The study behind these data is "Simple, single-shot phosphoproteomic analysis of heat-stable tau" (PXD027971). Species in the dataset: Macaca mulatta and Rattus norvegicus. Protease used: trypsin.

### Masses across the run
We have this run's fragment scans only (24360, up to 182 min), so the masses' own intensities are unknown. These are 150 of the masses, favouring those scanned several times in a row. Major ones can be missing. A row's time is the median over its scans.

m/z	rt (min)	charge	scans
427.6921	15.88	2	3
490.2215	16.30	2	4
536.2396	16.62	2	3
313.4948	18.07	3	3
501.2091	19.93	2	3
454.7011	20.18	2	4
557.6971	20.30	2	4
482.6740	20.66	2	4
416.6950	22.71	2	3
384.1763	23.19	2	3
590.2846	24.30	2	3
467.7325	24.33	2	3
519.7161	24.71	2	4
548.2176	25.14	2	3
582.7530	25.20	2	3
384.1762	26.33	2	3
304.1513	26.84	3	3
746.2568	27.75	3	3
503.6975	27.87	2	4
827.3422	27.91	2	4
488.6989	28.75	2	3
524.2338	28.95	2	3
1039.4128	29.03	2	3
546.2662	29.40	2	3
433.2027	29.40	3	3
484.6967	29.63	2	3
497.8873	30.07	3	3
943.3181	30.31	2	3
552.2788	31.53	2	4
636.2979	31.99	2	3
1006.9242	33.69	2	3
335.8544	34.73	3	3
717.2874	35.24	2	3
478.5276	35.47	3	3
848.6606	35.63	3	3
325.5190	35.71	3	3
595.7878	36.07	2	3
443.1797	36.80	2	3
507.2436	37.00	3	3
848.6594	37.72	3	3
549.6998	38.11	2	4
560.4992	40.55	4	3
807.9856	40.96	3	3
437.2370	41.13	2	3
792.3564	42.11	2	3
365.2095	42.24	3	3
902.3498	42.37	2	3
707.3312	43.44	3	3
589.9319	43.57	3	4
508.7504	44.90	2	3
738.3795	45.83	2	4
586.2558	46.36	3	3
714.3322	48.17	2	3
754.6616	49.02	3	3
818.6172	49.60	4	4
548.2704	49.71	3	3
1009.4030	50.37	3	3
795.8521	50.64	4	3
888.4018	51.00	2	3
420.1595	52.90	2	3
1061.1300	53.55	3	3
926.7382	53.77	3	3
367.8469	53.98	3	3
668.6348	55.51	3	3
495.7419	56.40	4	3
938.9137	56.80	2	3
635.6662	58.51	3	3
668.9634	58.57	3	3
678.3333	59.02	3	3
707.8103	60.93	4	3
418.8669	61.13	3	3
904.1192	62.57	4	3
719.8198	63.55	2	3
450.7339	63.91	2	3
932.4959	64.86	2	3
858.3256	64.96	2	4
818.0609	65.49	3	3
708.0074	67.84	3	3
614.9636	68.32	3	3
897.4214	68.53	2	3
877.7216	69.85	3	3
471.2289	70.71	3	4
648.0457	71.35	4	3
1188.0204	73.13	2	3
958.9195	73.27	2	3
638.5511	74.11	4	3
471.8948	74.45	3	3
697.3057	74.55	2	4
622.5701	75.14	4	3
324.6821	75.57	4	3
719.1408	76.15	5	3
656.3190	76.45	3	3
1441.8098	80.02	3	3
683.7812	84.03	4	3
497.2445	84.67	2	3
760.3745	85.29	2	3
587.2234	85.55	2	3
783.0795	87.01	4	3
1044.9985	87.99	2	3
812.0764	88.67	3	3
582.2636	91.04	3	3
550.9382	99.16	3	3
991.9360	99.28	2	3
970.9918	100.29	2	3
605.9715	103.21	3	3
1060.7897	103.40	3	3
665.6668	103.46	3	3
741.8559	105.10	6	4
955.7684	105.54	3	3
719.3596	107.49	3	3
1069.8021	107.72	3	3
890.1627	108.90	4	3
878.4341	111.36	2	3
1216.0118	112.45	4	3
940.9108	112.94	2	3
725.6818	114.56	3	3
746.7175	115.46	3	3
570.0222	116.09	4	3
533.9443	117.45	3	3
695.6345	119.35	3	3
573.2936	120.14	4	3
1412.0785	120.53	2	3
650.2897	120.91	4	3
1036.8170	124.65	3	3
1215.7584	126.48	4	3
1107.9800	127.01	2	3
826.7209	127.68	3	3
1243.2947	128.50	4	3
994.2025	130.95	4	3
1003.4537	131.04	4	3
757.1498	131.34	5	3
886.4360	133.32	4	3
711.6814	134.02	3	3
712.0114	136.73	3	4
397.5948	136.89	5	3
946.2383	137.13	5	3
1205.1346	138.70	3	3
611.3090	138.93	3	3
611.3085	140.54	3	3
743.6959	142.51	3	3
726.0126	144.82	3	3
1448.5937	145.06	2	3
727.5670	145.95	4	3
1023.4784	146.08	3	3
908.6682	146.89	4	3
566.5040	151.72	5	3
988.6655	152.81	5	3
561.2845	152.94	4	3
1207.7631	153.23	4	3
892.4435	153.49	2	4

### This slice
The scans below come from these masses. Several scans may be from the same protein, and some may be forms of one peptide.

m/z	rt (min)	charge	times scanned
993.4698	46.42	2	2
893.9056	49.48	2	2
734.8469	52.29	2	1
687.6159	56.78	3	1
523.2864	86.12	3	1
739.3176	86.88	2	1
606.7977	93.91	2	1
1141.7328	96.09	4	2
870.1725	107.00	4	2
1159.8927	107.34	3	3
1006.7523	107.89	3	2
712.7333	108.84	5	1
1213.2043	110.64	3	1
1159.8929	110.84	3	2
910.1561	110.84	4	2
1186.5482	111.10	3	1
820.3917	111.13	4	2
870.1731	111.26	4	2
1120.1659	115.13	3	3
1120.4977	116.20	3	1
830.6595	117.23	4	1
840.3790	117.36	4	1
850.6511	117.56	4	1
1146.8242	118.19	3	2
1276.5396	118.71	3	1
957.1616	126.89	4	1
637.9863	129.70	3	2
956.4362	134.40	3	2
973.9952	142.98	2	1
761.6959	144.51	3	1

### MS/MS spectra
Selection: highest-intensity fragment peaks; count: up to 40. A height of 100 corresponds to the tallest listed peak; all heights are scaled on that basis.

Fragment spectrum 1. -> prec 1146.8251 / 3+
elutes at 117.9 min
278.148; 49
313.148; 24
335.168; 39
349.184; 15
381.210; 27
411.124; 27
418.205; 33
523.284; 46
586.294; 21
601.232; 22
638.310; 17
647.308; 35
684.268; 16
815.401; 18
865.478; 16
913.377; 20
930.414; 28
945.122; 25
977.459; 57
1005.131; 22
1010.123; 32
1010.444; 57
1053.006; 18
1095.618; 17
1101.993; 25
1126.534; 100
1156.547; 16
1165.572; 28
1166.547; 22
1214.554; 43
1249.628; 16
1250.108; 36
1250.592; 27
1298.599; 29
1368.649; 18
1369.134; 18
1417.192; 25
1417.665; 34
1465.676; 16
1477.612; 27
Ion assignments: 1126.53: y10, 523.28: y5, 1214.55: y21^2, 1298.60: y23^2, 930.41: y8, 411.12: b3, 1477.61: y13, 381.21: y3, 1101.99: y19^2, 313.15: b3-98, 601.23: internal PPAS(+79.97)PA, 913.38: b9-98, 1053.01: y19-98^2, 638.31: y6, 1465.68: y27-98^2
Peptide call: TQT(+79.97)PPAS(+79.97)PAPQPTEERLPSS(+79.97)PVYEDAASFK, possible, 45%; else T(+79.97)QTPPAS(+79.97)PAPQPTEERLPSS(+79.97)PVYEDAASFK, unlikely, 30%; else TQT(+79.97)PPAS(+79.97)PAPQPTEERLPS(+79.97)SPVYEDAASFK, unlikely, 10%; else T(+79.97)QTPPAS(+79.97)PAPQPTEERLPS(+79.97)SPVYEDAASFK, unlikely, 5%
The fragments leave the site open.
Protein: Src substrate cortactin (CTTN, A0A1D5RDP4)

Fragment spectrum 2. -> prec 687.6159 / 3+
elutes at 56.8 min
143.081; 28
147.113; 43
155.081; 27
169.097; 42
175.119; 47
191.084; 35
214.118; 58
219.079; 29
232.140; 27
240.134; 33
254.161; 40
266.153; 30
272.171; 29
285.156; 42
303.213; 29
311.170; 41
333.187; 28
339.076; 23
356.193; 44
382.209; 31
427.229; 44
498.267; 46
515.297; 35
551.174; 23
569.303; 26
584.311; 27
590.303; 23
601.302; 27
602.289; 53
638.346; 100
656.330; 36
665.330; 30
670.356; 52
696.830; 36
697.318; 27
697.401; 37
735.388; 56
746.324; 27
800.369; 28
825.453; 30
Ion assignments: 214.12: b3, 175.12: y1, 498.27: b7, 427.23: b6, 356.19: b5, 285.16: b4, 143.08: b2, 569.30: b8
Peptide call: AAAAAAAAQM(+15.99)HAKNGGGS(+79.97)SS(+79.97)R, possible, 40%; else AAAAAAAAQM(+15.99)HAKNGGGS(+79.97)S(+79.97)SR, unlikely, 30%; else AAAAAAAAQM(+15.99)HAKNGGGSS(+79.97)S(+79.97)R, unlikely, 20%
The fragments leave the site open.
Protein: MTCL family member 3 (MTCL3, F7BRJ0)

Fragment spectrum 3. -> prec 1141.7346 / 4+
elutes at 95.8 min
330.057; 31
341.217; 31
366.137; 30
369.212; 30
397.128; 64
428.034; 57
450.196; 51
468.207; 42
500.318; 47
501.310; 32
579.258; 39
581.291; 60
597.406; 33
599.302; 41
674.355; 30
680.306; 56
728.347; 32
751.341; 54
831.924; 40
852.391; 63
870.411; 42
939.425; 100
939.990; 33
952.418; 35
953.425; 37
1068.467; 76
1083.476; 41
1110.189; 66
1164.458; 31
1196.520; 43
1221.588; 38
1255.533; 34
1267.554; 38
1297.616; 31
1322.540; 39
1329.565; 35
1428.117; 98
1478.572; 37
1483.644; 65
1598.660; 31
Ion assignments: no assignments
Peptide call: no reliable match

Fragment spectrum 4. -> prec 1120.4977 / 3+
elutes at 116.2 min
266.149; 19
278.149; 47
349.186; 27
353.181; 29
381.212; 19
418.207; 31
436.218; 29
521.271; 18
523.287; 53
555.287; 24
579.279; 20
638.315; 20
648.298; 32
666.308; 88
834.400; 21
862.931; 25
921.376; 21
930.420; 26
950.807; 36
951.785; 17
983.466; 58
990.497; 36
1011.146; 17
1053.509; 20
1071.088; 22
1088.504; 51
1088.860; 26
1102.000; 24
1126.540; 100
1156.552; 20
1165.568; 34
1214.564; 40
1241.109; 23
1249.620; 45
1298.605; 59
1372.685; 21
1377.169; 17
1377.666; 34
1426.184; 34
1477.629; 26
Ion assignments: 1126.54: y10, 666.31: b7-98, 1298.61: y23^2, 983.47: y27^3, 523.29: y5, 1249.62: y23-98^2, 1214.56: y21^2, 1377.67: y26-98^2 M+1, 1165.57: y21-98^2, 353.18: internal PPAS, 930.42: y8, 1477.63: y13, 1102.00: y19^2, 834.40: b9-98, 1156.55: b12-98, 579.28: b6-98, 638.32: y6, 266.15: internal PPA, 381.21: y3, 521.27: internal PPASPA, 1377.17: y26-98^2
Peptide call: T(+79.97)Q(+0.98)TPPASPAPQPTEERLPS(+79.97)SPVYEDAASFK, probable, 85%
Protein: Src substrate cortactin (CTTN, A0A1D5RDP4)

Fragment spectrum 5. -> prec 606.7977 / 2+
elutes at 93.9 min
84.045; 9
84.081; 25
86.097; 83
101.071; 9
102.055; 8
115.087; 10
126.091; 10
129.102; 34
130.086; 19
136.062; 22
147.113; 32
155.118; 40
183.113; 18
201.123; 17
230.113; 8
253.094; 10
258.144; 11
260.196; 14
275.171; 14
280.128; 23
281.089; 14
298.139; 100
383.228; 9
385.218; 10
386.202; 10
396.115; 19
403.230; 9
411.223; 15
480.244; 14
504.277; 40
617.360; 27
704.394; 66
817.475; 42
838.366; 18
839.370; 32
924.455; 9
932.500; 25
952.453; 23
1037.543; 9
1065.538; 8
Ion assignments: 298.14: b3-98, 86.10: immonium L/I, 704.39: y6, 817.48: y7, 504.28: y4, 129.10: y1-18, 147.11: y1, 617.36: y5, 932.50: y8, 84.08: immonium K-17, 130.09: y1-17, 396.12: b3, 183.11: b2-98, 201.12: internal LS, 411.22: b4-98, 281.09: b2, 275.17: y2, 258.14: y2-17, 385.22: y3-18, 253.09: a2, 386.20: y3-17, 403.23: y3, 84.05: immonium Q-17, 101.07: immonium Q, 230.11: internal TQ
Peptide call: S(+79.97)LDLSITQQK, confident, 99%
Protein: Thymocyte expressed, positive selection associated 1 (TESPA1, F7FPM2)

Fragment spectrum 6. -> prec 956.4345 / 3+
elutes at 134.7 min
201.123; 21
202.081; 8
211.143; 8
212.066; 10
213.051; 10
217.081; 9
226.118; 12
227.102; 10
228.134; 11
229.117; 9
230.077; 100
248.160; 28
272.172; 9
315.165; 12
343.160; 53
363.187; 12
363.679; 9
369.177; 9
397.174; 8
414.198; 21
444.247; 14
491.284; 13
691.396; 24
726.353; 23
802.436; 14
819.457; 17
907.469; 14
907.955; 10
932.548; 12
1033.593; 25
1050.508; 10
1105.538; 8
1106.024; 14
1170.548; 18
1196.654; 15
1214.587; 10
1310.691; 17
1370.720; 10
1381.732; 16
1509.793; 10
Ion assignments: 230.08: b2, 343.16: b3, 248.16: y2, 1033.59: y9, 691.40: y6, 414.20: b4, 201.12: internal SL, 819.46: y7, 1310.69: y11, 1381.73: y12, 1196.65: y10, 444.25: internal SLKD, 802.44: y7-17, 491.28: y4, 315.17: a3, 932.55: y8, 363.19: y3, 228.13: internal NL, 1050.51: y18-98^2, 1509.79: y13, 212.07: b2-18, 213.05: b2-17, 217.08: internal DT, 202.08: a2, 397.17: b4-17
Peptide call: DNLAQQS(+79.97)FNMEQANYTIQSLKDTK, confident, 99%
Protein: Charged multivesicular body protein 5 (Chmp5, Q4QQV8, Rattus norvegicus)

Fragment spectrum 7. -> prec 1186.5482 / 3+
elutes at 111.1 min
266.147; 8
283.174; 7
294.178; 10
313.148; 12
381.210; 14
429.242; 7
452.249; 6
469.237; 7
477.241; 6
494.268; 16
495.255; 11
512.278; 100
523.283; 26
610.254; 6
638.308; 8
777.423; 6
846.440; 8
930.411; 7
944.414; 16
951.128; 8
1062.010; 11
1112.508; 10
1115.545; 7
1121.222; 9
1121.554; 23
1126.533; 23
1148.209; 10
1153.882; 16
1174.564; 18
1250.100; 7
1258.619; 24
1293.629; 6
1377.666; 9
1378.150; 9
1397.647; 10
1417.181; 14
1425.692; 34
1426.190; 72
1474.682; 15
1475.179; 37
Compared with scan 4, the neutral mass is about 198.15 Da heavier. Recurring here: that scan's y3, y5, y6, y8 and y10.
Ion assignments: 512.28: b5-98, 1426.19: y27-98^2 M+1, 1475.18: y27^2 M+1, 1425.69: y27-98^2, 523.28: y5, 1258.62: y23^2, 1126.53: y10, 1174.56: y21^2, 1153.88: parent-98^3, 944.41: b9-98, 1474.68: y27^2, 381.21: y3, 1062.01: y19^2, 294.18: y2, 1397.65: y13, 1112.51: b11-98, 266.15: internal PPA, 638.31: y6, 283.17: b3-18, 429.24: b4, 930.41: y8, 1250.10: y23-17^2, 610.25: b5, 452.25: y4, 777.42: b8-98
Peptide call: AKTQT(+79.97)PPAS(+79.97)PAPQPTEERLPSSPVYEDAASFK, probable, 85%
Protein: Src substrate cortactin (CTTN, A0A1D5RDP4)

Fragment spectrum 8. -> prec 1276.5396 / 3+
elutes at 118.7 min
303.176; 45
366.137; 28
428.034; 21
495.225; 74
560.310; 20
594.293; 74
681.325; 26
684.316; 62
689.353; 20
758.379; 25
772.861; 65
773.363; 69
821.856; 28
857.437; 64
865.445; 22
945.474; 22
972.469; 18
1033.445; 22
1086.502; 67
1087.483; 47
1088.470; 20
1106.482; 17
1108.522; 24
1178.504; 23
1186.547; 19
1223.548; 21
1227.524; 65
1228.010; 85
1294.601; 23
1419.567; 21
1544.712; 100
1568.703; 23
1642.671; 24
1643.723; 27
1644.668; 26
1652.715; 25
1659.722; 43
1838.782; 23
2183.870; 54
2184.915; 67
Ion assignments: 1544.71: y13-98, 495.23: b6, 594.29: b7, 773.36: y13-98^2 M+1, 1086.50: y9-98, 772.86: y13-98^2, 857.44: y7-98, 2183.87: b22, 303.18: y2, 1659.72: y14-98, 821.86: y13^2, 681.33: b8, 1652.72: b18, 758.38: y6-98, 1108.52: b12, 1642.67: y13, 1294.60: b14, 1838.78: b19, 865.45: b10, 1223.55: b13, 689.35: y5, 560.31: y4, 972.47: y8-98
Peptide call: ASAGHAVSIAQDDAGADDWETDPDFVNDVS(+79.97)EKEQR selected as M+2, confident, 99%
Protein: Src substrate cortactin (CTTN, A0A1D5RDP4)

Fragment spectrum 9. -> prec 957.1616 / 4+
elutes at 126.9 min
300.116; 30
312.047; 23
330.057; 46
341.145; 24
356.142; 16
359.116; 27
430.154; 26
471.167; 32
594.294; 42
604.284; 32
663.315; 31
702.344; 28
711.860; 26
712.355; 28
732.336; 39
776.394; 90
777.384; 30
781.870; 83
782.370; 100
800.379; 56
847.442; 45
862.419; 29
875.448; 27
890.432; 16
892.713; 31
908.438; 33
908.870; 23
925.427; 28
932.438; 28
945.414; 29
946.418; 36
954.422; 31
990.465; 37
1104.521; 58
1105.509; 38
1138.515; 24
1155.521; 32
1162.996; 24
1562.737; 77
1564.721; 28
Ion assignments: 782.37: y13^2 M+1, 776.39: y6, 781.87: y13^2, 1562.74: y13, 1104.52: y9, 847.44: b10-98, 594.29: b7, 990.47: y8, 663.32: b8-98, 954.42: y16^2, 945.41: b10, 359.12: internal QDD, 875.45: y7, 430.15: internal AQDD
Peptide call: ASAGHAVS(+79.97)IAQDDAGADDWETDPDFVNDVSEKEQR, possible, 55%
Protein: Src substrate cortactin (CTTN, A0A1D5RDP4), if the peptide is right

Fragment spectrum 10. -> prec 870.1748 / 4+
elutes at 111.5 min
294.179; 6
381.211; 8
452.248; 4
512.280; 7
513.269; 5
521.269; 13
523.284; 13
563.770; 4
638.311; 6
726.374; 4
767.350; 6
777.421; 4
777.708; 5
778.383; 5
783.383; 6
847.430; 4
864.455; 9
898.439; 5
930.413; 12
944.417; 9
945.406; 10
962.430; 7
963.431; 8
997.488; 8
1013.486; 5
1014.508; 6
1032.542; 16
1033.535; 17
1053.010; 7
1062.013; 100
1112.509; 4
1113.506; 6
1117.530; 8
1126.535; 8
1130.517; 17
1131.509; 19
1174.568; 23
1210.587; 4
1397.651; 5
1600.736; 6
Compared with scan 7, this peptide measures about 79.95 Da lighter. Shared peaks include scan 7's y4, y5, y6, y8, y10, y13, y19^2 and y21^2.
Ion assignments: 1062.01: y19^2, 1174.57: y21^2, 1130.52: b11, 1032.54: b11-98, 521.27: internal PPASPA, 523.28: y5, 930.41: y8, 945.41: b9-17, 944.42: b9-18, 864.46: b9-98, 1126.54: y10, 381.21: y3, 963.43: b9 M+1, 1117.53: y20-17^2, 962.43: b9, 512.28: b5-98, 1053.01: y19-18^2, 783.38: y21^3, 638.31: y6, 767.35: y7, 294.18: y2, 1113.51: b11-18 M+1, 898.44: y16^2, 1013.49: y18^2, 1397.65: y13, 1112.51: b11-18, 563.77: y10^2, 777.42: b8-98, 452.25: y4, 726.37: internal PTEERL
Peptide call: AKTQT(+79.97)PPASPAPQPTEERLPSSPVYEDAASFK, possible, 60%; else AKTQTPPAS(+79.97)PAPQPTEERLPSSPVYEDAASFK, unlikely, 15%; else AKT(+79.97)QTPPASPAPQPTEERLPSSPVYEDAASFK, unlikely, 10%
The fragments leave the site open.
Protein: Src substrate cortactin (CTTN, A0A1D5RDP4)

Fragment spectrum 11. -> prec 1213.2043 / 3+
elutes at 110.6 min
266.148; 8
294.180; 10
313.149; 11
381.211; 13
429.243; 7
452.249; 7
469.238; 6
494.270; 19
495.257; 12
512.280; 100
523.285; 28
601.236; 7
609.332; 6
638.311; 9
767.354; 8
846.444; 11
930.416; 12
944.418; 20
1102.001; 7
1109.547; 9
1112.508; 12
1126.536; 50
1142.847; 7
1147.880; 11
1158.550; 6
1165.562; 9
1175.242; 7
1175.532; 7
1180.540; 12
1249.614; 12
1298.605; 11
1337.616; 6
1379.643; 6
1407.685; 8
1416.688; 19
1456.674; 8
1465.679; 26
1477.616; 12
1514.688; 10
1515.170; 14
Relative to scan 7, this peptide measures about 79.97 Da heavier. Recurring here: scan 7's b4, y2, y3, y4, y5, y6, y8 and y10. Moved by the same mass, divided by the ion's charge: that scan's y13 to 1477.62, y19^2 to 1102.00, y23^2 to 1298.61.
Ion assignments: 512.28: b5-98, 1126.54: y10, 523.29: y5, 1465.68: y27-98^2, 944.42: b9-98, 381.21: y3, 1112.51: b11-98, 1180.54: parent-98^3, 930.42: y8, 1477.62: y13, 1249.61: y23-98^2, 1298.61: y23^2, 294.18: y2, 638.31: y6, 1165.56: y21-98^2, 266.15: internal PPA, 767.35: y7, 429.24: b4, 1102.00: y19^2, 601.24: internal PPAS(+79.97)PA, 452.25: y4, 1337.62: b13-98, 609.33: b6-98, 1379.64: y13-98
Peptide call: AKTQT(+79.97)PPAS(+79.97)PAPQPTEERLPSS(+79.97)PVYEDAASFK, likely, 75%; else AKTQT(+79.97)PPAS(+79.97)PAPQPTEERLPS(+79.97)SPVYEDAASFK, unlikely, 15%
The fragments leave the site open.
Protein: Src substrate cortactin (CTTN, A0A1D5RDP4)

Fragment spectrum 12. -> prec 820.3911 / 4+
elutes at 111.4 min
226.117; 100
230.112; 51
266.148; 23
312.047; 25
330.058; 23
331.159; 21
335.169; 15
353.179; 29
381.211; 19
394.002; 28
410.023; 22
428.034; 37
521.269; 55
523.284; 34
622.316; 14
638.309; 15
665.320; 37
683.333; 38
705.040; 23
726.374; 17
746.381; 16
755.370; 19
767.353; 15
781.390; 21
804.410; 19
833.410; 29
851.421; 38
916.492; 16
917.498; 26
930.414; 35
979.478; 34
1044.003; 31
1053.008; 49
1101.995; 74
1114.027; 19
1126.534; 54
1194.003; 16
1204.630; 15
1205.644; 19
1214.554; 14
Compared with scan 4, this peptide measures about 80.94 Da lighter. Recurring here: that scan's y3, y5, y6, y8, y10, y19^2 and y21^2.
Ion assignments: 226.12: internal PQ, 1102.00: y19^2, 521.27: internal PPASPA, 1126.53: y10, 230.11: b2, 1053.01: y19-98^2, 851.42: b9, 683.33: b7, 665.32: b7-18, 930.41: y8, 523.28: y5, 353.18: internal PPAS, 833.41: b9-18, 266.15: internal PPA, 331.16: b3, 381.21: y3, 726.37: internal PTEERL, 767.35: y7, 638.31: y6, 1214.55: y21^2
Peptide call: TQTPPASPAPQPTEERLPSS(+79.97)PVYEDAASFK, likely, 70%; else TQTPPASPAPQPTEERLPS(+79.97)SPVYEDAASFK, unlikely, 15%; else TQTPPASPAPQPT(+79.97)EERLPSSPVYEDAASFK, unlikely, 5%
The fragments leave the site open.
Protein: Src substrate cortactin (CTTN, A0A1D5RDP4)

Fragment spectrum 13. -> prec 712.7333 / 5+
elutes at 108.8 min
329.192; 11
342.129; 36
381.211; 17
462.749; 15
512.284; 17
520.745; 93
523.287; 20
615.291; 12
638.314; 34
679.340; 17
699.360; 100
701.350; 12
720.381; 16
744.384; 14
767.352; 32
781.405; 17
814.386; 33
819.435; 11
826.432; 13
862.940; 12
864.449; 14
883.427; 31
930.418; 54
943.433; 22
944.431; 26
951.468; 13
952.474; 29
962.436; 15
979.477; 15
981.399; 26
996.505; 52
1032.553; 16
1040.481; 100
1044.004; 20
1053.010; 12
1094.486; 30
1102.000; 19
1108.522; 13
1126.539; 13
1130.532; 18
Ion assignments: 930.42: y8, 638.31: y6, 767.35: y7, 944.43: b9-18, 523.29: y5, 1102.00: y19^2, 1130.53: b11, 381.21: y3, 512.28: b5-98, 1032.55: b11-98, 962.44: b9, 864.45: b9-98, 1108.52: y10-18, 1126.54: y10, 1053.01: y19-98^2
Peptide call: AKTQT(+79.97)PPASPAPQPTEERLPSS(+79.97)PVYEDAASFK selected as M+2, possible, 55%; else AKTQT(+79.97)PPASPAPQPTEERLPS(+79.97)SPVYEDAASFK selected as M+2, unlikely, 15%; else AKTQTPPAS(+79.97)PAPQPTEERLPSS(+79.97)PVYEDAASFK selected as M+2, unlikely, 10%; else AKT(+79.97)QTPPASPAPQPTEERLPSS(+79.97)PVYEDAASFK selected as M+2, unlikely, 5%
The fragments leave the site open.
Protein: Src substrate cortactin (CTTN, A0A1D5RDP4)

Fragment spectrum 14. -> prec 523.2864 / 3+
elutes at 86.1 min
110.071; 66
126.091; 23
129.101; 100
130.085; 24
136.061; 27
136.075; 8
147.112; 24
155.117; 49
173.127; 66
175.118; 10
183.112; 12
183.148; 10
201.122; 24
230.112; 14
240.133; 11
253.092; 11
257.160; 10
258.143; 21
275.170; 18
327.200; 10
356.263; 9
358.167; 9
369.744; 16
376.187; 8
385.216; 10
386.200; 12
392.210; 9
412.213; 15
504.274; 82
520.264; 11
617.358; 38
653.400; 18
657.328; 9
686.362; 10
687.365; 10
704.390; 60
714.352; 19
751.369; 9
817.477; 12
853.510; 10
Compared with scan 5, the neutral mass is about 355.26 Da heavier. Shared peaks include that scan's y1, y2, y4, y5, y6 and y7. Shifted by that mass: that scan's b3 to 751.37 (b6 here).
Ion assignments: 129.10: y1-18, 504.27: y4, 704.39: y6, 617.36: y5, 130.09: y1-17, 147.11: y1, 258.14: y2-17, 653.40: b6-98, 275.17: y2, 386.20: y3-17, 817.48: y7, 257.16: y2-18, 385.22: y3-18, 687.37: y6-17, 853.51: b8-98, 327.20: b6-98^2, 751.37: b6, 356.26: b3, 358.17: internal TQQ, 376.19: b6^2
Peptide call: KVKS(+79.97)LDLSITQQK, confident, 99%
Protein: Thymocyte expressed, positive selection associated 1 (TESPA1, F7FPM2)

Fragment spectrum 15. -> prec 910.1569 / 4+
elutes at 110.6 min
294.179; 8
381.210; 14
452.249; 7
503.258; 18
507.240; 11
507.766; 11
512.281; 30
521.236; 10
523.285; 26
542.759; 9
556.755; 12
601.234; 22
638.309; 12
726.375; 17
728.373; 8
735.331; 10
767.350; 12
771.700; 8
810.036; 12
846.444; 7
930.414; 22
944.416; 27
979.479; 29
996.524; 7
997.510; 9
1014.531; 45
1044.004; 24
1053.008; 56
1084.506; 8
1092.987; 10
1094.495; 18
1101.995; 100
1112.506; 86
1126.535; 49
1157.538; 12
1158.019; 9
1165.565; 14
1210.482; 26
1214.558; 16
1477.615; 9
Relative to scan 7, the neutral mass is about 79.98 Da heavier. The peaks in common include scan 7's y2, y3, y4, y5, y6, y8 and y10. Moved by the same mass, divided by the ion's charge: scan 7's y13 to 1477.62, y19^2 to 1102.00, y21^2 to 1214.56.
Ion assignments: 1102.00: y19^2, 1112.51: b11-98, 1053.01: y19-98^2, 1126.54: y10, 512.28: b5-98, 944.42: b9-98, 523.29: y5, 1210.48: b11, 601.23: internal PPAS(+79.97)PA, 930.41: y8, 726.38: internal PTEERL, 1214.56: y21^2, 1165.57: y21-98^2, 381.21: y3, 810.04: y21^3, 767.35: y7, 556.76: b11-98^2, 638.31: y6, 521.24: b10-98^2, 1092.99: y19-18^2, 1477.62: y13, 294.18: y2, 452.25: y4
Peptide call: AKTQT(+79.97)PPAS(+79.97)PAPQPTEERLPSS(+79.97)PVYEDAASFK, likely, 65%; else AKTQT(+79.97)PPAS(+79.97)PAPQPTEERLPS(+79.97)SPVYEDAASFK, unlikely, 15%; else AKT(+79.97)QTPPAS(+79.97)PAPQPTEERLPSS(+79.97)PVYEDAASFK, unlikely, 5%
The fragments leave the site open.
Protein: Src substrate cortactin (CTTN, A0A1D5RDP4)

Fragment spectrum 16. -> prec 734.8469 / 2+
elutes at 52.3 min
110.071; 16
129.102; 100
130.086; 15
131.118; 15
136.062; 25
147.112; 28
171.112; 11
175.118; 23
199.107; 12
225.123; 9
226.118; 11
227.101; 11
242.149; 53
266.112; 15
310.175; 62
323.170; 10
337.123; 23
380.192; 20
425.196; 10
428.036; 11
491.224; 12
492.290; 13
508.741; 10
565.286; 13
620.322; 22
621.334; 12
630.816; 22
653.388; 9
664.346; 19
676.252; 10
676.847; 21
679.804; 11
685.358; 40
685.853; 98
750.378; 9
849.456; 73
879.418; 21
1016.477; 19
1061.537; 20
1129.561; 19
Ion assignments: 129.10: y1-18, 685.85: parent-98^2, 310.18: y2, 242.15: b2, 147.11: y1, 879.42: y7-98, 380.19: internal LHE, 1061.54: b9-98, 1016.48: y8-98, 1129.56: y9-98, 110.07: immonium H, 130.09: y1-17, 565.29: y9-98^2, 492.29: b4, 621.33: b5, 508.74: y8-98^2, 225.12: b2-17, 750.38: y6-98
Peptide call: LQLHES(+79.97)QKDYK, confident, 99%
Protein: a variant or close relative of Src substrate cortactin (CTTN, A0A1D5RDP4)

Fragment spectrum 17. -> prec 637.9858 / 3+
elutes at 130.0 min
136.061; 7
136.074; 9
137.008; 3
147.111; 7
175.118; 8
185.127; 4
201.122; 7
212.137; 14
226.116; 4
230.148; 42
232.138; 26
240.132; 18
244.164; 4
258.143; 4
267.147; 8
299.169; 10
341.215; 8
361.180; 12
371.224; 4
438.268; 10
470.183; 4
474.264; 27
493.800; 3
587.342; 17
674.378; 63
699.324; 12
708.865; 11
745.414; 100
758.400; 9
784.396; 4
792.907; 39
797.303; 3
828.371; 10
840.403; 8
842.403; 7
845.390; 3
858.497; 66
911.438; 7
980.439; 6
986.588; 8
Ion assignments: 745.41: y7, 858.50: y8, 674.38: y6, 230.15: b2, 792.91: y15-98^2, 474.26: y4, 232.14: y2, 240.13: internal EK-18, 587.34: y5, 212.14: b2-18, 361.18: y3, 699.32: b7-98, 708.87: y13^2, 828.37: b8-98, 299.17: b3-98, 758.40: y14^2, 175.12: y1, 986.59: y9, 201.12: internal SL, 185.13: internal LA, 258.14: internal EK, 371.22: internal EKL, 797.30: b7, 493.80: y9^2
Peptide call: TKS(+79.97)VGEDEKLASLLEGR, confident, 98%
Protein: SH3 and multiple ankyrin repeat domains protein 3 (SHANK3, F7G443)

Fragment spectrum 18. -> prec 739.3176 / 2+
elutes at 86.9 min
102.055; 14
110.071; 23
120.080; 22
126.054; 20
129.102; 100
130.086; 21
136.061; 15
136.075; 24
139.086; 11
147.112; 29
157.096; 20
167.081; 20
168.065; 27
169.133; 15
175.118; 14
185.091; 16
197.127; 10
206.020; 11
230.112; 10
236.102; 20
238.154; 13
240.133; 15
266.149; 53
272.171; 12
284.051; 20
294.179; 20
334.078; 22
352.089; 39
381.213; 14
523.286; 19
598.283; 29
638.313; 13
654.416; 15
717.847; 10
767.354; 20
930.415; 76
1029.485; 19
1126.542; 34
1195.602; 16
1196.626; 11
Compared with scan 7, the neutral mass is about 2080.00 Da lighter. Recurring here: scan 7's y2, y3, y5, y6, y8 and y10.
Ion assignments: 129.10: y1-18, 930.42: y8, 352.09: b3, 1126.54: y10, 598.28: y11-98^2, 147.11: y1, 136.08: immonium Y, 120.08: immonium F, 334.08: b3-18, 130.09: y1-17, 294.18: y2, 157.10: a2, 767.35: y7, 167.08: b2-18, 523.29: y5, 1029.49: y9, 185.09: b2, 169.13: internal PV-28, 381.21: y3, 102.06: immonium E, 638.31: y6, 197.13: internal PV, 230.11: internal AAS
Peptide call: PSS(+79.97)PVYEDAASFK, confident, 99%
Protein: Src substrate cortactin (CTTN, A0A1D5RDP4)

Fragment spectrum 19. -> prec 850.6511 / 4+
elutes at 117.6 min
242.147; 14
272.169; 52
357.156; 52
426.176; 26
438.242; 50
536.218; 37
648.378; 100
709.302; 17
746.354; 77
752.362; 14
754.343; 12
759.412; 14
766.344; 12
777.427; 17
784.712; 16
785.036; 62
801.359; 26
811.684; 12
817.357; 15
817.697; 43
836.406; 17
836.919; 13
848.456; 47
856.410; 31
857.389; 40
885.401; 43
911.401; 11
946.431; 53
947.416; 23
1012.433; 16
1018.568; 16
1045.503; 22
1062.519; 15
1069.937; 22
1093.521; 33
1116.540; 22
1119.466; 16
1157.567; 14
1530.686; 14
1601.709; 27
Ion assignments: 648.38: y6-98, 746.35: y6, 946.43: y8, 272.17: y2, 357.16: internal PMQ, 438.24: y4-98, 848.46: y8-98, 885.40: b17^2, 857.39: y7-18, 536.22: y4, 1093.52: b11-98, 856.41: b8, 1601.71: b15, 801.36: b15^2, 1116.54: y10, 1045.50: y9, 836.41: b17-98^2, 777.43: y7-98, 709.30: b13^2, 1018.57: y10-98, 242.15: b3, 752.36: b15-98^2, 1530.69: b14
Peptide call: LAGAEEERPGT(+79.97)PELAPAPMQSAAVAEPLPS(+79.97)PR, probable, 90%
Protein: SH3 and multiple ankyrin repeat domains protein 3 (SHANK3, F7G443)

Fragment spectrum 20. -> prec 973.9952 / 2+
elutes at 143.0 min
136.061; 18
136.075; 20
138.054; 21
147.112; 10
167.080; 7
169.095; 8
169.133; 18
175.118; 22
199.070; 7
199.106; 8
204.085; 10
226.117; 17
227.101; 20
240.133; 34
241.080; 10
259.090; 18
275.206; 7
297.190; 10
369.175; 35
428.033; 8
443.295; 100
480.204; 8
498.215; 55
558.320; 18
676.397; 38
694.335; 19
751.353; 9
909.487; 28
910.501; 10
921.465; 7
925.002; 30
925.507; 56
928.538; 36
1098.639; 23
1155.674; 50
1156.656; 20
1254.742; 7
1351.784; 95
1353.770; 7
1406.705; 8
Ion assignments: 443.30: y4, 1351.78: y14, 925.51: parent-98^2 M+1, 498.22: b5-98, 1155.67: y12, 676.40: y14^2, 928.54: y9, 369.18: b4-98, 240.13: b3-98, 925.00: parent-98^2, 1098.64: y11, 227.10: internal EP, 694.34: b7-98, 259.09: internal EE, 558.32: y5, 241.08: internal EE-18, 297.19: internal PAK, 147.11: y1, 751.35: b8-98, 199.11: internal EP-28, 169.10: internal PA, 1406.71: b15-98, 921.47: b10-98, 275.21: y2, 1254.74: y13
Peptide call: S(+79.97)LGEEPVGGLGSLLDPAKK, confident, 99%
Protein: SH3 and multiple ankyrin repeat domains protein 3 (SHANK3, F7G443)

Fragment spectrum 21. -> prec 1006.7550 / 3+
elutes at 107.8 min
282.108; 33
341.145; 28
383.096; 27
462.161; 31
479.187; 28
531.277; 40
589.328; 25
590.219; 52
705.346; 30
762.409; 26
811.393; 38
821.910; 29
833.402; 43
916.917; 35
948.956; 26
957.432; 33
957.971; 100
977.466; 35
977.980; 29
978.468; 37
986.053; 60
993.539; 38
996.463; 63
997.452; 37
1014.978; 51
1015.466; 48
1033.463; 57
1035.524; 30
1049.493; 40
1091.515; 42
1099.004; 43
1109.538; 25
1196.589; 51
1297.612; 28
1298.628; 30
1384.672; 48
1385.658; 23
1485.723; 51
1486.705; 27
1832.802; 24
Ion assignments: no assignments
Peptide call: none found

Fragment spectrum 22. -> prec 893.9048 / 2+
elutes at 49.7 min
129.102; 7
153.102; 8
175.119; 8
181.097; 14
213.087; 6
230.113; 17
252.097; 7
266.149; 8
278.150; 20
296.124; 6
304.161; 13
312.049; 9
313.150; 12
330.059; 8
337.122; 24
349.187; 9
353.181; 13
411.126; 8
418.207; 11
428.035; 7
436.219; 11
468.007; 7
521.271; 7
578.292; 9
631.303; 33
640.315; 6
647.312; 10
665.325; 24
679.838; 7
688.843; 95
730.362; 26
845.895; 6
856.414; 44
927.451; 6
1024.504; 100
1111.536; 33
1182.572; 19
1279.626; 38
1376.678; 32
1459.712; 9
Ion assignments: 1024.50: y9, 688.84: y13^2, 856.41: y7, 1279.63: y12, 631.30: y5, 1111.54: y10, 1376.68: y13, 730.36: y14-98^2, 665.33: b7-98, 1182.57: y11, 230.11: b2, 304.16: y2, 353.18: internal PPAS, 313.15: b3-98, 1459.71: y14-98, 578.29: b6-98, 175.12: y1, 411.13: b3, 266.15: internal PPA, 679.84: y13-18^2, 521.27: internal PPASPA, 927.45: y8, 213.09: b2-17, 640.32: y12^2
Peptide call: TQT(+79.97)PPASPAPQPTEER, confident, 99%
Protein: Src substrate cortactin (CTTN, A0A1D5RDP4)

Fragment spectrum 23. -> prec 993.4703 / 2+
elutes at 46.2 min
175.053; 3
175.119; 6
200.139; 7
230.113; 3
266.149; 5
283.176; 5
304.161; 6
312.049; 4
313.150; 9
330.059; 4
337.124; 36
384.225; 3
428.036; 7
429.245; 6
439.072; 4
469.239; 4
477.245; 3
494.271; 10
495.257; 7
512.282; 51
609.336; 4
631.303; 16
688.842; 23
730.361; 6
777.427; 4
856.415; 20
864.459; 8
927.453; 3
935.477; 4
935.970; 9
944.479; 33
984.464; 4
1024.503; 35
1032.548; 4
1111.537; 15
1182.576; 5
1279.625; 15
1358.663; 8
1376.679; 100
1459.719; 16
Compared with scan 22, this peptide measures about 199.13 Da heavier. Recurring here: scan 22's y7, y8, y9, y10, y11, y12, y13 and y13^2. Moved by the same mass: that scan's b2 to 429.25 (b4 here).
Ion assignments: 1376.68: y13, 512.28: b5-98, 1024.50: y9, 944.48: parent-98^2, 688.84: y13^2, 856.42: y7, 1459.72: y14-98, 631.30: y5, 1279.63: y12, 1111.54: y10, 864.46: b9-98, 1358.66: y13-18, 200.14: b2, 175.12: y1, 304.16: y2, 429.25: b4, 730.36: y14-98^2, 266.15: internal PPA, 283.18: b3-18, 1182.58: y11, 777.43: b8-98, 984.46: parent-18^2, 609.34: b6-98, 1032.55: b11-98, 927.45: y8, 230.11: internal TQ
Peptide call: AKTQT(+79.97)PPASPAPQPTEER, confident, 99%
Protein: Src substrate cortactin (CTTN, A0A1D5RDP4)

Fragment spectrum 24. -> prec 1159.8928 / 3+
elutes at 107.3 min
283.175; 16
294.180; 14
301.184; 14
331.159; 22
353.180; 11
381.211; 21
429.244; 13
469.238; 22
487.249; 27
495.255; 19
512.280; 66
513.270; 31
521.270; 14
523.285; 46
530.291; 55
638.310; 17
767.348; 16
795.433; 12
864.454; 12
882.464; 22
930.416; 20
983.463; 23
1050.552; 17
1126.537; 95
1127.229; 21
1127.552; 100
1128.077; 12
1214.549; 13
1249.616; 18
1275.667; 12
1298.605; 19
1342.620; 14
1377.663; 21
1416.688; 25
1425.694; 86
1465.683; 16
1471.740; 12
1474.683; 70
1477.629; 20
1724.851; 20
Against scan 7, the neutral mass is about 79.97 Da lighter. Shared peaks include scan 7's b4, y2, y3, y5, y6, y8, y10 and y27^2. Moved by the same mass: scan 7's b5 to 530.29.
Ion assignments: 1126.54: y10, 1425.69: y27-98^2, 1474.68: y27^2, 512.28: b5-18, 530.29: b5, 523.29: y5, 513.27: b5-17, 882.46: b9, 331.16: internal TQT, 381.21: y3, 1127.23: parent-98^3, 930.42: y8, 1477.63: y13, 1298.61: y23^2, 1249.62: y23-98^2, 1050.55: b11, 638.31: y6, 767.35: y7, 283.18: b3-18, 1465.68: y27-18^2, 294.18: y2, 521.27: internal PPASPA, 301.18: b3, 1214.55: y21^2, 429.24: b4, 795.43: b8, 864.45: b9-18, 1275.67: b13, 353.18: internal PPAS
Peptide call: AKTQTPPASPAPQPTEERLPSS(+79.97)PVYEDAASFK, probable, 85%; else AKTQTPPASPAPQPTEERLPS(+79.97)SPVYEDAASFK, unlikely, 10%
The fragments leave the site open.
Protein: Src substrate cortactin (CTTN, A0A1D5RDP4)

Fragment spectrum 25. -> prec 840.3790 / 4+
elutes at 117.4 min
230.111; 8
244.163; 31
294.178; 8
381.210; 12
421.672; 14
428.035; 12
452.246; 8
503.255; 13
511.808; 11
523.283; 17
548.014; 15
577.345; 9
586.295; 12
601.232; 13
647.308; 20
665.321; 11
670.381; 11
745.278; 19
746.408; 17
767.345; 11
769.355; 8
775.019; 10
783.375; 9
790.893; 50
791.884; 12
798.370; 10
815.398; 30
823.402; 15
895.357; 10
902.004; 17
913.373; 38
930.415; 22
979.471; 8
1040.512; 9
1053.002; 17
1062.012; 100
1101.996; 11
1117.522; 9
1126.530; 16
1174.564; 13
Relative to scan 4, this peptide measures about 0.98 Da lighter. The peaks in common include that scan's y3, y5, y8 and y10.
Ion assignments: 1062.01: y19^2, 913.37: b9-98, 930.42: y8, 745.28: b7-98, 1053.00: y19-18^2, 523.28: y5, 1126.53: y10, 601.23: internal PPAS(+79.97)PA, 1174.56: y21^2, 381.21: y3, 767.35: y7, 783.38: y21^3, 1117.52: y20-17^2, 452.25: y4, 230.11: b2, 294.18: y2
Peptide call: TQT(+79.97)PPAS(+79.97)PAPQPTEERLPSSPVYEDAASFK, likely, 70%; else TQT(+79.97)PPASPAPQPTEERLPSS(+79.97)PVYEDAASFK, unlikely, 5%; else TQTPPAS(+79.97)PAPQPTEERLPSS(+79.97)PVYEDAASFK, unlikely, 5%
The fragments leave the site open.
Protein: Src substrate cortactin (CTTN, A0A1D5RDP4)

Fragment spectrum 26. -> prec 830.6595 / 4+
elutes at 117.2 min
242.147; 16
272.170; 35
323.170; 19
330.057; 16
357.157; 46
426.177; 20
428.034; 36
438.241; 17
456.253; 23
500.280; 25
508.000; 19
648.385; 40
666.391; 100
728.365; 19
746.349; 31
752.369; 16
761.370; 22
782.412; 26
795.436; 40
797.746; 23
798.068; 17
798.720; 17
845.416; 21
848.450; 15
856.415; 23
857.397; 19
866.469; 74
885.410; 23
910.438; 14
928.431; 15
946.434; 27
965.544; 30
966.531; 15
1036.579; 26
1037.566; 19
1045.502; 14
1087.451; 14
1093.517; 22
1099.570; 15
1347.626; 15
Against scan 19, the neutral mass is about 79.97 Da lighter. Recurring here: scan 19's b3, b8, b17^2 and y2. Moved by the same mass: that scan's y4 to 456.25, y6 to 666.39, y8 to 866.47, y9 to 965.54, y10 to 1036.58.
Ion assignments: 666.39: y6, 866.47: y8, 357.16: internal PMQ, 648.39: y6-18, 795.44: y7, 272.17: y2, 965.54: y9, 1036.58: y10, 885.41: b17^2, 856.42: b8, 456.25: y4, 1093.52: b11-98, 438.24: y4-18, 752.37: b15-98^2, 242.15: b3, 848.45: y8-18
Peptide call: LAGAEEERPGT(+79.97)PELAPAPMQSAAVAEPLPSPR, probable, 85%
Protein: SH3 and multiple ankyrin repeat domains protein 3 (SHANK3, F7G443)

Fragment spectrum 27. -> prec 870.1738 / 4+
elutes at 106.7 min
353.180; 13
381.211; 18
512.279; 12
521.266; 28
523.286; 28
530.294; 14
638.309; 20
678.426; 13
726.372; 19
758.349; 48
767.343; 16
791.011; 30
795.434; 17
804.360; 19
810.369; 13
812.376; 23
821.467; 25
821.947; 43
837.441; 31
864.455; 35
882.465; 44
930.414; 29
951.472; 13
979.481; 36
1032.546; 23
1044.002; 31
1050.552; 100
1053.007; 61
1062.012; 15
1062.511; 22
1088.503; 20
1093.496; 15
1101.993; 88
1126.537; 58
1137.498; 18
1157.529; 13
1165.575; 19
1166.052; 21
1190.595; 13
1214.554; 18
The same neutral mass as scan 24, in a different charge state. Shared peaks include scan 24's b11, y3, y5, y6, y7, y8, y10 and y21^2.
Ion assignments: 1050.55: b11, 1101.99: y19^2, 1053.01: y19-98^2, 1126.54: y10, 882.47: b9, 864.46: b9-18, 930.41: y8, 523.29: y5, 521.27: internal PPASPA, 1032.55: b11-18, 638.31: y6, 1165.58: y21-98^2, 726.37: internal PTEERL, 1214.55: y21^2, 381.21: y3, 795.43: b8, 767.34: y7, 1093.50: y30^3, 530.29: b5, 353.18: internal PPAS, 1157.53: y20-17^2, 512.28: b5-18
Peptide call: AKTQTPPASPAPQPTEERLPSS(+79.97)PVYEDAASFK, likely, 65%; else AKTQTPPASPAPQPTEERLPS(+79.97)SPVYEDAASFK, unlikely, 20%
The fragments leave the site open.
Protein: Src substrate cortactin (CTTN, A0A1D5RDP4)

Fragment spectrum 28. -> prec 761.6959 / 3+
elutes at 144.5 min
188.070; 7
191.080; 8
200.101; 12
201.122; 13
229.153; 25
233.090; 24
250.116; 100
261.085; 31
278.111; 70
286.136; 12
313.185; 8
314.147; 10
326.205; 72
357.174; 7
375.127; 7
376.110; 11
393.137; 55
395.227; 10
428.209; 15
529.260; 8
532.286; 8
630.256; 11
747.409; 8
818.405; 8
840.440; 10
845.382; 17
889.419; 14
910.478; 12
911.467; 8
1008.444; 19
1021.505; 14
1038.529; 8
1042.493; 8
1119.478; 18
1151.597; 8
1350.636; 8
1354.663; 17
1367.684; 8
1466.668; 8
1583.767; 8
Ion assignments: 250.12: a2, 326.21: y3, 278.11: b2, 393.14: b3, 261.09: b2-17, 229.15: y2, 1008.44: y8, 1119.48: y9-17, 845.38: y7, 889.42: y16^2, 286.14: internal DIG, 200.10: internal GAA, 910.48: y8-98, 376.11: b3-17, 630.26: y5, 840.44: y16-98^2, 395.23: y4-98, 1367.68: y12-98, 1038.53: y9-98, 313.19: internal IGAA, 818.41: b8, 1151.60: y10-98, 747.41: y7-98, 532.29: y5-98, 1350.64: y11, 375.13: b3-18, 357.17: internal DIGA
Peptide call: NYDIGAALDTIQYSKHS(+79.97)PPL, confident, 98%
Protein: Sequestosome-1 (EGK_17232, G7MUJ2)

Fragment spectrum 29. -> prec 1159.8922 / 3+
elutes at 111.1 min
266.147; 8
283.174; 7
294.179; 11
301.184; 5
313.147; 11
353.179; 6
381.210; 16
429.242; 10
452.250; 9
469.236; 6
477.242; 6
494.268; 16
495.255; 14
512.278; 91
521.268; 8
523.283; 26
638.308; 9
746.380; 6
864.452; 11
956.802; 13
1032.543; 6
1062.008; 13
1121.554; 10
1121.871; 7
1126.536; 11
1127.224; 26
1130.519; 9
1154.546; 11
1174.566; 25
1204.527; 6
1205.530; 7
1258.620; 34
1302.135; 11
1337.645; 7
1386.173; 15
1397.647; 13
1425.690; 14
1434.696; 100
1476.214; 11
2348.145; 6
Same precursor as scan 24, but 4 min later. A modification may sit on another residue here, which would move the fragments between the two sites. Shared peaks include scan 24's b3, b4, y2, y3, y5, y6 and y10.
Ion assignments: 1434.70: y27^2, 512.28: b5-98, 1258.62: y23^2, 523.28: y5, 1127.22: parent-98^3, 1174.57: y21^2, 381.21: y3, 1386.17: y26^2, 1425.69: y27-18^2, 1062.01: y19^2, 1397.65: y13, 864.45: b9-98, 294.18: y2, 1476.21: y28-98^2, 1302.14: y24^2, 1126.54: y10, 429.24: b4, 1130.52: b11, 638.31: y6, 452.25: y4, 266.15: internal PPA, 521.27: internal PPASPA, 1337.65: y25^2, 283.17: b3-18, 1032.54: b11-98, 2348.15: y21, 353.18: internal PPAS, 301.18: b3
Peptide call: AKTQT(+79.97)PPASPAPQPTEERLPSSPVYEDAASFK, confident, 98%
Protein: Src substrate cortactin (CTTN, A0A1D5RDP4)

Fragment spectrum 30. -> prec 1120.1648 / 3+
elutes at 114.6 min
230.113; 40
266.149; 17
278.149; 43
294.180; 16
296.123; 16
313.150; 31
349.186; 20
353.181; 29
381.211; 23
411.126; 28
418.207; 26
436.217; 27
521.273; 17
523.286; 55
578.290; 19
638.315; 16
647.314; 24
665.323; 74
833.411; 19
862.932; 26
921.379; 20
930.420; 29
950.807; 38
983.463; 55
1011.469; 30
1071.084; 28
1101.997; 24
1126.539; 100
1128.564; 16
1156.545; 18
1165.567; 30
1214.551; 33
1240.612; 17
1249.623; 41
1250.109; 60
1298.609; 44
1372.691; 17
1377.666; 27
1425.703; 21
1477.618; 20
Relative to scan 4, this peptide measures about 1.00 Da lighter. The peaks in common include scan 4's y5, y6, y8, y10, y13, y19^2, y21^2 and y27^3.
Ion assignments: 1126.54: y10, 665.32: b7-98, 523.29: y5, 983.46: y27^3, 230.11: b2, 1214.55: y21^2, 313.15: b3-98, 1011.47: y9-18, 1165.57: y21-98^2, 353.18: internal PPAS, 930.42: y8, 411.13: b3, 1102.00: y19^2, 381.21: y3, 1425.70: y27-98^2, 1477.62: y13, 578.29: b6-98, 833.41: b9-98, 521.27: internal PPASPA, 266.15: internal PPA, 638.32: y6, 294.18: y2
Peptide call: TQT(+79.97)PPASPAPQPTEERLPSS(+79.97)PVYEDAASFK, likely, 75%; else TQT(+79.97)PPASPAPQPTEERLPS(+79.97)SPVYEDAASFK, unlikely, 10%
The fragments leave the site open.
Protein: Src substrate cortactin (CTTN, A0A1D5RDP4)

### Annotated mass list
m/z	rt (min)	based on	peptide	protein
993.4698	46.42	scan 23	AKTQT(+79.97)PPASPAPQPTEER	CTTN
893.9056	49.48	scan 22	TQT(+79.97)PPASPAPQPTEER	CTTN
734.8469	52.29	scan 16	LQLHES(+79.97)QKDYK	a variant or close relative of CTTN
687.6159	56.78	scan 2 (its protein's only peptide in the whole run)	AAAAAAAAQM(+15.99)HAKNGGGS(+79.97)SS(+79.97)R (site uncertain)	MTCL3 (rests on one peptide)
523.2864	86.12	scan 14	KVKS(+79.97)LDLSITQQK	TESPA1
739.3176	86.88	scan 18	PSS(+79.97)PVYEDAASFK	CTTN
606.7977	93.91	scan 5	S(+79.97)LDLSITQQK	TESPA1
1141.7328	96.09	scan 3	not assigned	-
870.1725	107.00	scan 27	AKTQTPPASPAPQPTEERLPSS(+79.97)PVYEDAASFK (site uncertain)	CTTN
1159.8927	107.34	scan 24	AKTQTPPASPAPQPTEERLPSS(+79.97)PVYEDAASFK (site uncertain)	CTTN
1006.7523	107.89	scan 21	not assigned	-
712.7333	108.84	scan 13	AKTQT(+79.97)PPASPAPQPTEERLPSS(+79.97)PVYEDAASFK selected as M+2 (site uncertain)	CTTN
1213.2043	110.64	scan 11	AKTQT(+79.97)PPAS(+79.97)PAPQPTEERLPSS(+79.97)PVYEDAASFK (site uncertain)	CTTN
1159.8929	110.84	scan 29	AKTQT(+79.97)PPASPAPQPTEERLPSSPVYEDAASFK	CTTN
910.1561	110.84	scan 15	AKTQT(+79.97)PPAS(+79.97)PAPQPTEERLPSS(+79.97)PVYEDAASFK (site uncertain)	CTTN
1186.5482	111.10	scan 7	AKTQT(+79.97)PPAS(+79.97)PAPQPTEERLPSSPVYEDAASFK	CTTN
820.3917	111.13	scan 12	TQTPPASPAPQPTEERLPSS(+79.97)PVYEDAASFK (site uncertain)	CTTN
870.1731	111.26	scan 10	AKTQT(+79.97)PPASPAPQPTEERLPSSPVYEDAASFK (site uncertain)	CTTN
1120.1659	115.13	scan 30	TQT(+79.97)PPASPAPQPTEERLPSS(+79.97)PVYEDAASFK (site uncertain)	CTTN
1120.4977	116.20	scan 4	T(+79.97)Q(+0.98)TPPASPAPQPTEERLPS(+79.97)SPVYEDAASFK	CTTN
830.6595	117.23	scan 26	LAGAEEERPGT(+79.97)PELAPAPMQSAAVAEPLPSPR	SHANK3
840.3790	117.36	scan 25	TQT(+79.97)PPAS(+79.97)PAPQPTEERLPSSPVYEDAASFK (site uncertain)	CTTN
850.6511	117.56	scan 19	LAGAEEERPGT(+79.97)PELAPAPMQSAAVAEPLPS(+79.97)PR	SHANK3
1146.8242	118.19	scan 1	TQT(+79.97)PPAS(+79.97)PAPQPTEERLPSS(+79.97)PVYEDAASFK (site uncertain)	CTTN
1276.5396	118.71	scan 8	ASAGHAVSIAQDDAGADDWETDPDFVNDVS(+79.97)EKEQR selected as M+2	CTTN
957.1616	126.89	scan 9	ASAGHAVS(+79.97)IAQDDAGADDWETDPDFVNDVSEKEQR (uncertain)	CTTN, if the peptide is right
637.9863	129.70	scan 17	TKS(+79.97)VGEDEKLASLLEGR	SHANK3
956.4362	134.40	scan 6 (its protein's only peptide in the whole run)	DNLAQQS(+79.97)FNMEQANYTIQSLKDTK	Chmp5 (rests on one peptide)
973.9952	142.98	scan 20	S(+79.97)LGEEPVGGLGSLLDPAKK	SHANK3
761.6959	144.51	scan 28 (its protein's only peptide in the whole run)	NYDIGAALDTIQYSKHS(+79.97)PPL	Sequestosome-1 (G7MUJ2) (rests on one peptide)

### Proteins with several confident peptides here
- Scans 1, 4, 7, 8, 10, 11, 12, 13, 15, 16, 18, 22, 23, 24, 25, 27, 29 and 30: 7 peptides of Src substrate cortactin (CTTN, A0A1D5RDP4) or of its close relatives. Scan 9 may belong here too.
- Scans 5 and 14: 2 peptides of Thymocyte expressed, positive selection associated 1 (TESPA1, F7FPM2). These scans cover residues 451-463 of its 521 residues.
- Scans 17, 19, 20 and 26: 3 peptides of SH3 and multiple ankyrin repeat domains protein 3 (SHANK3, F7G443). These scans cover residues 779-795, 1223-1254 and 1509-1527 of its 1730 residues.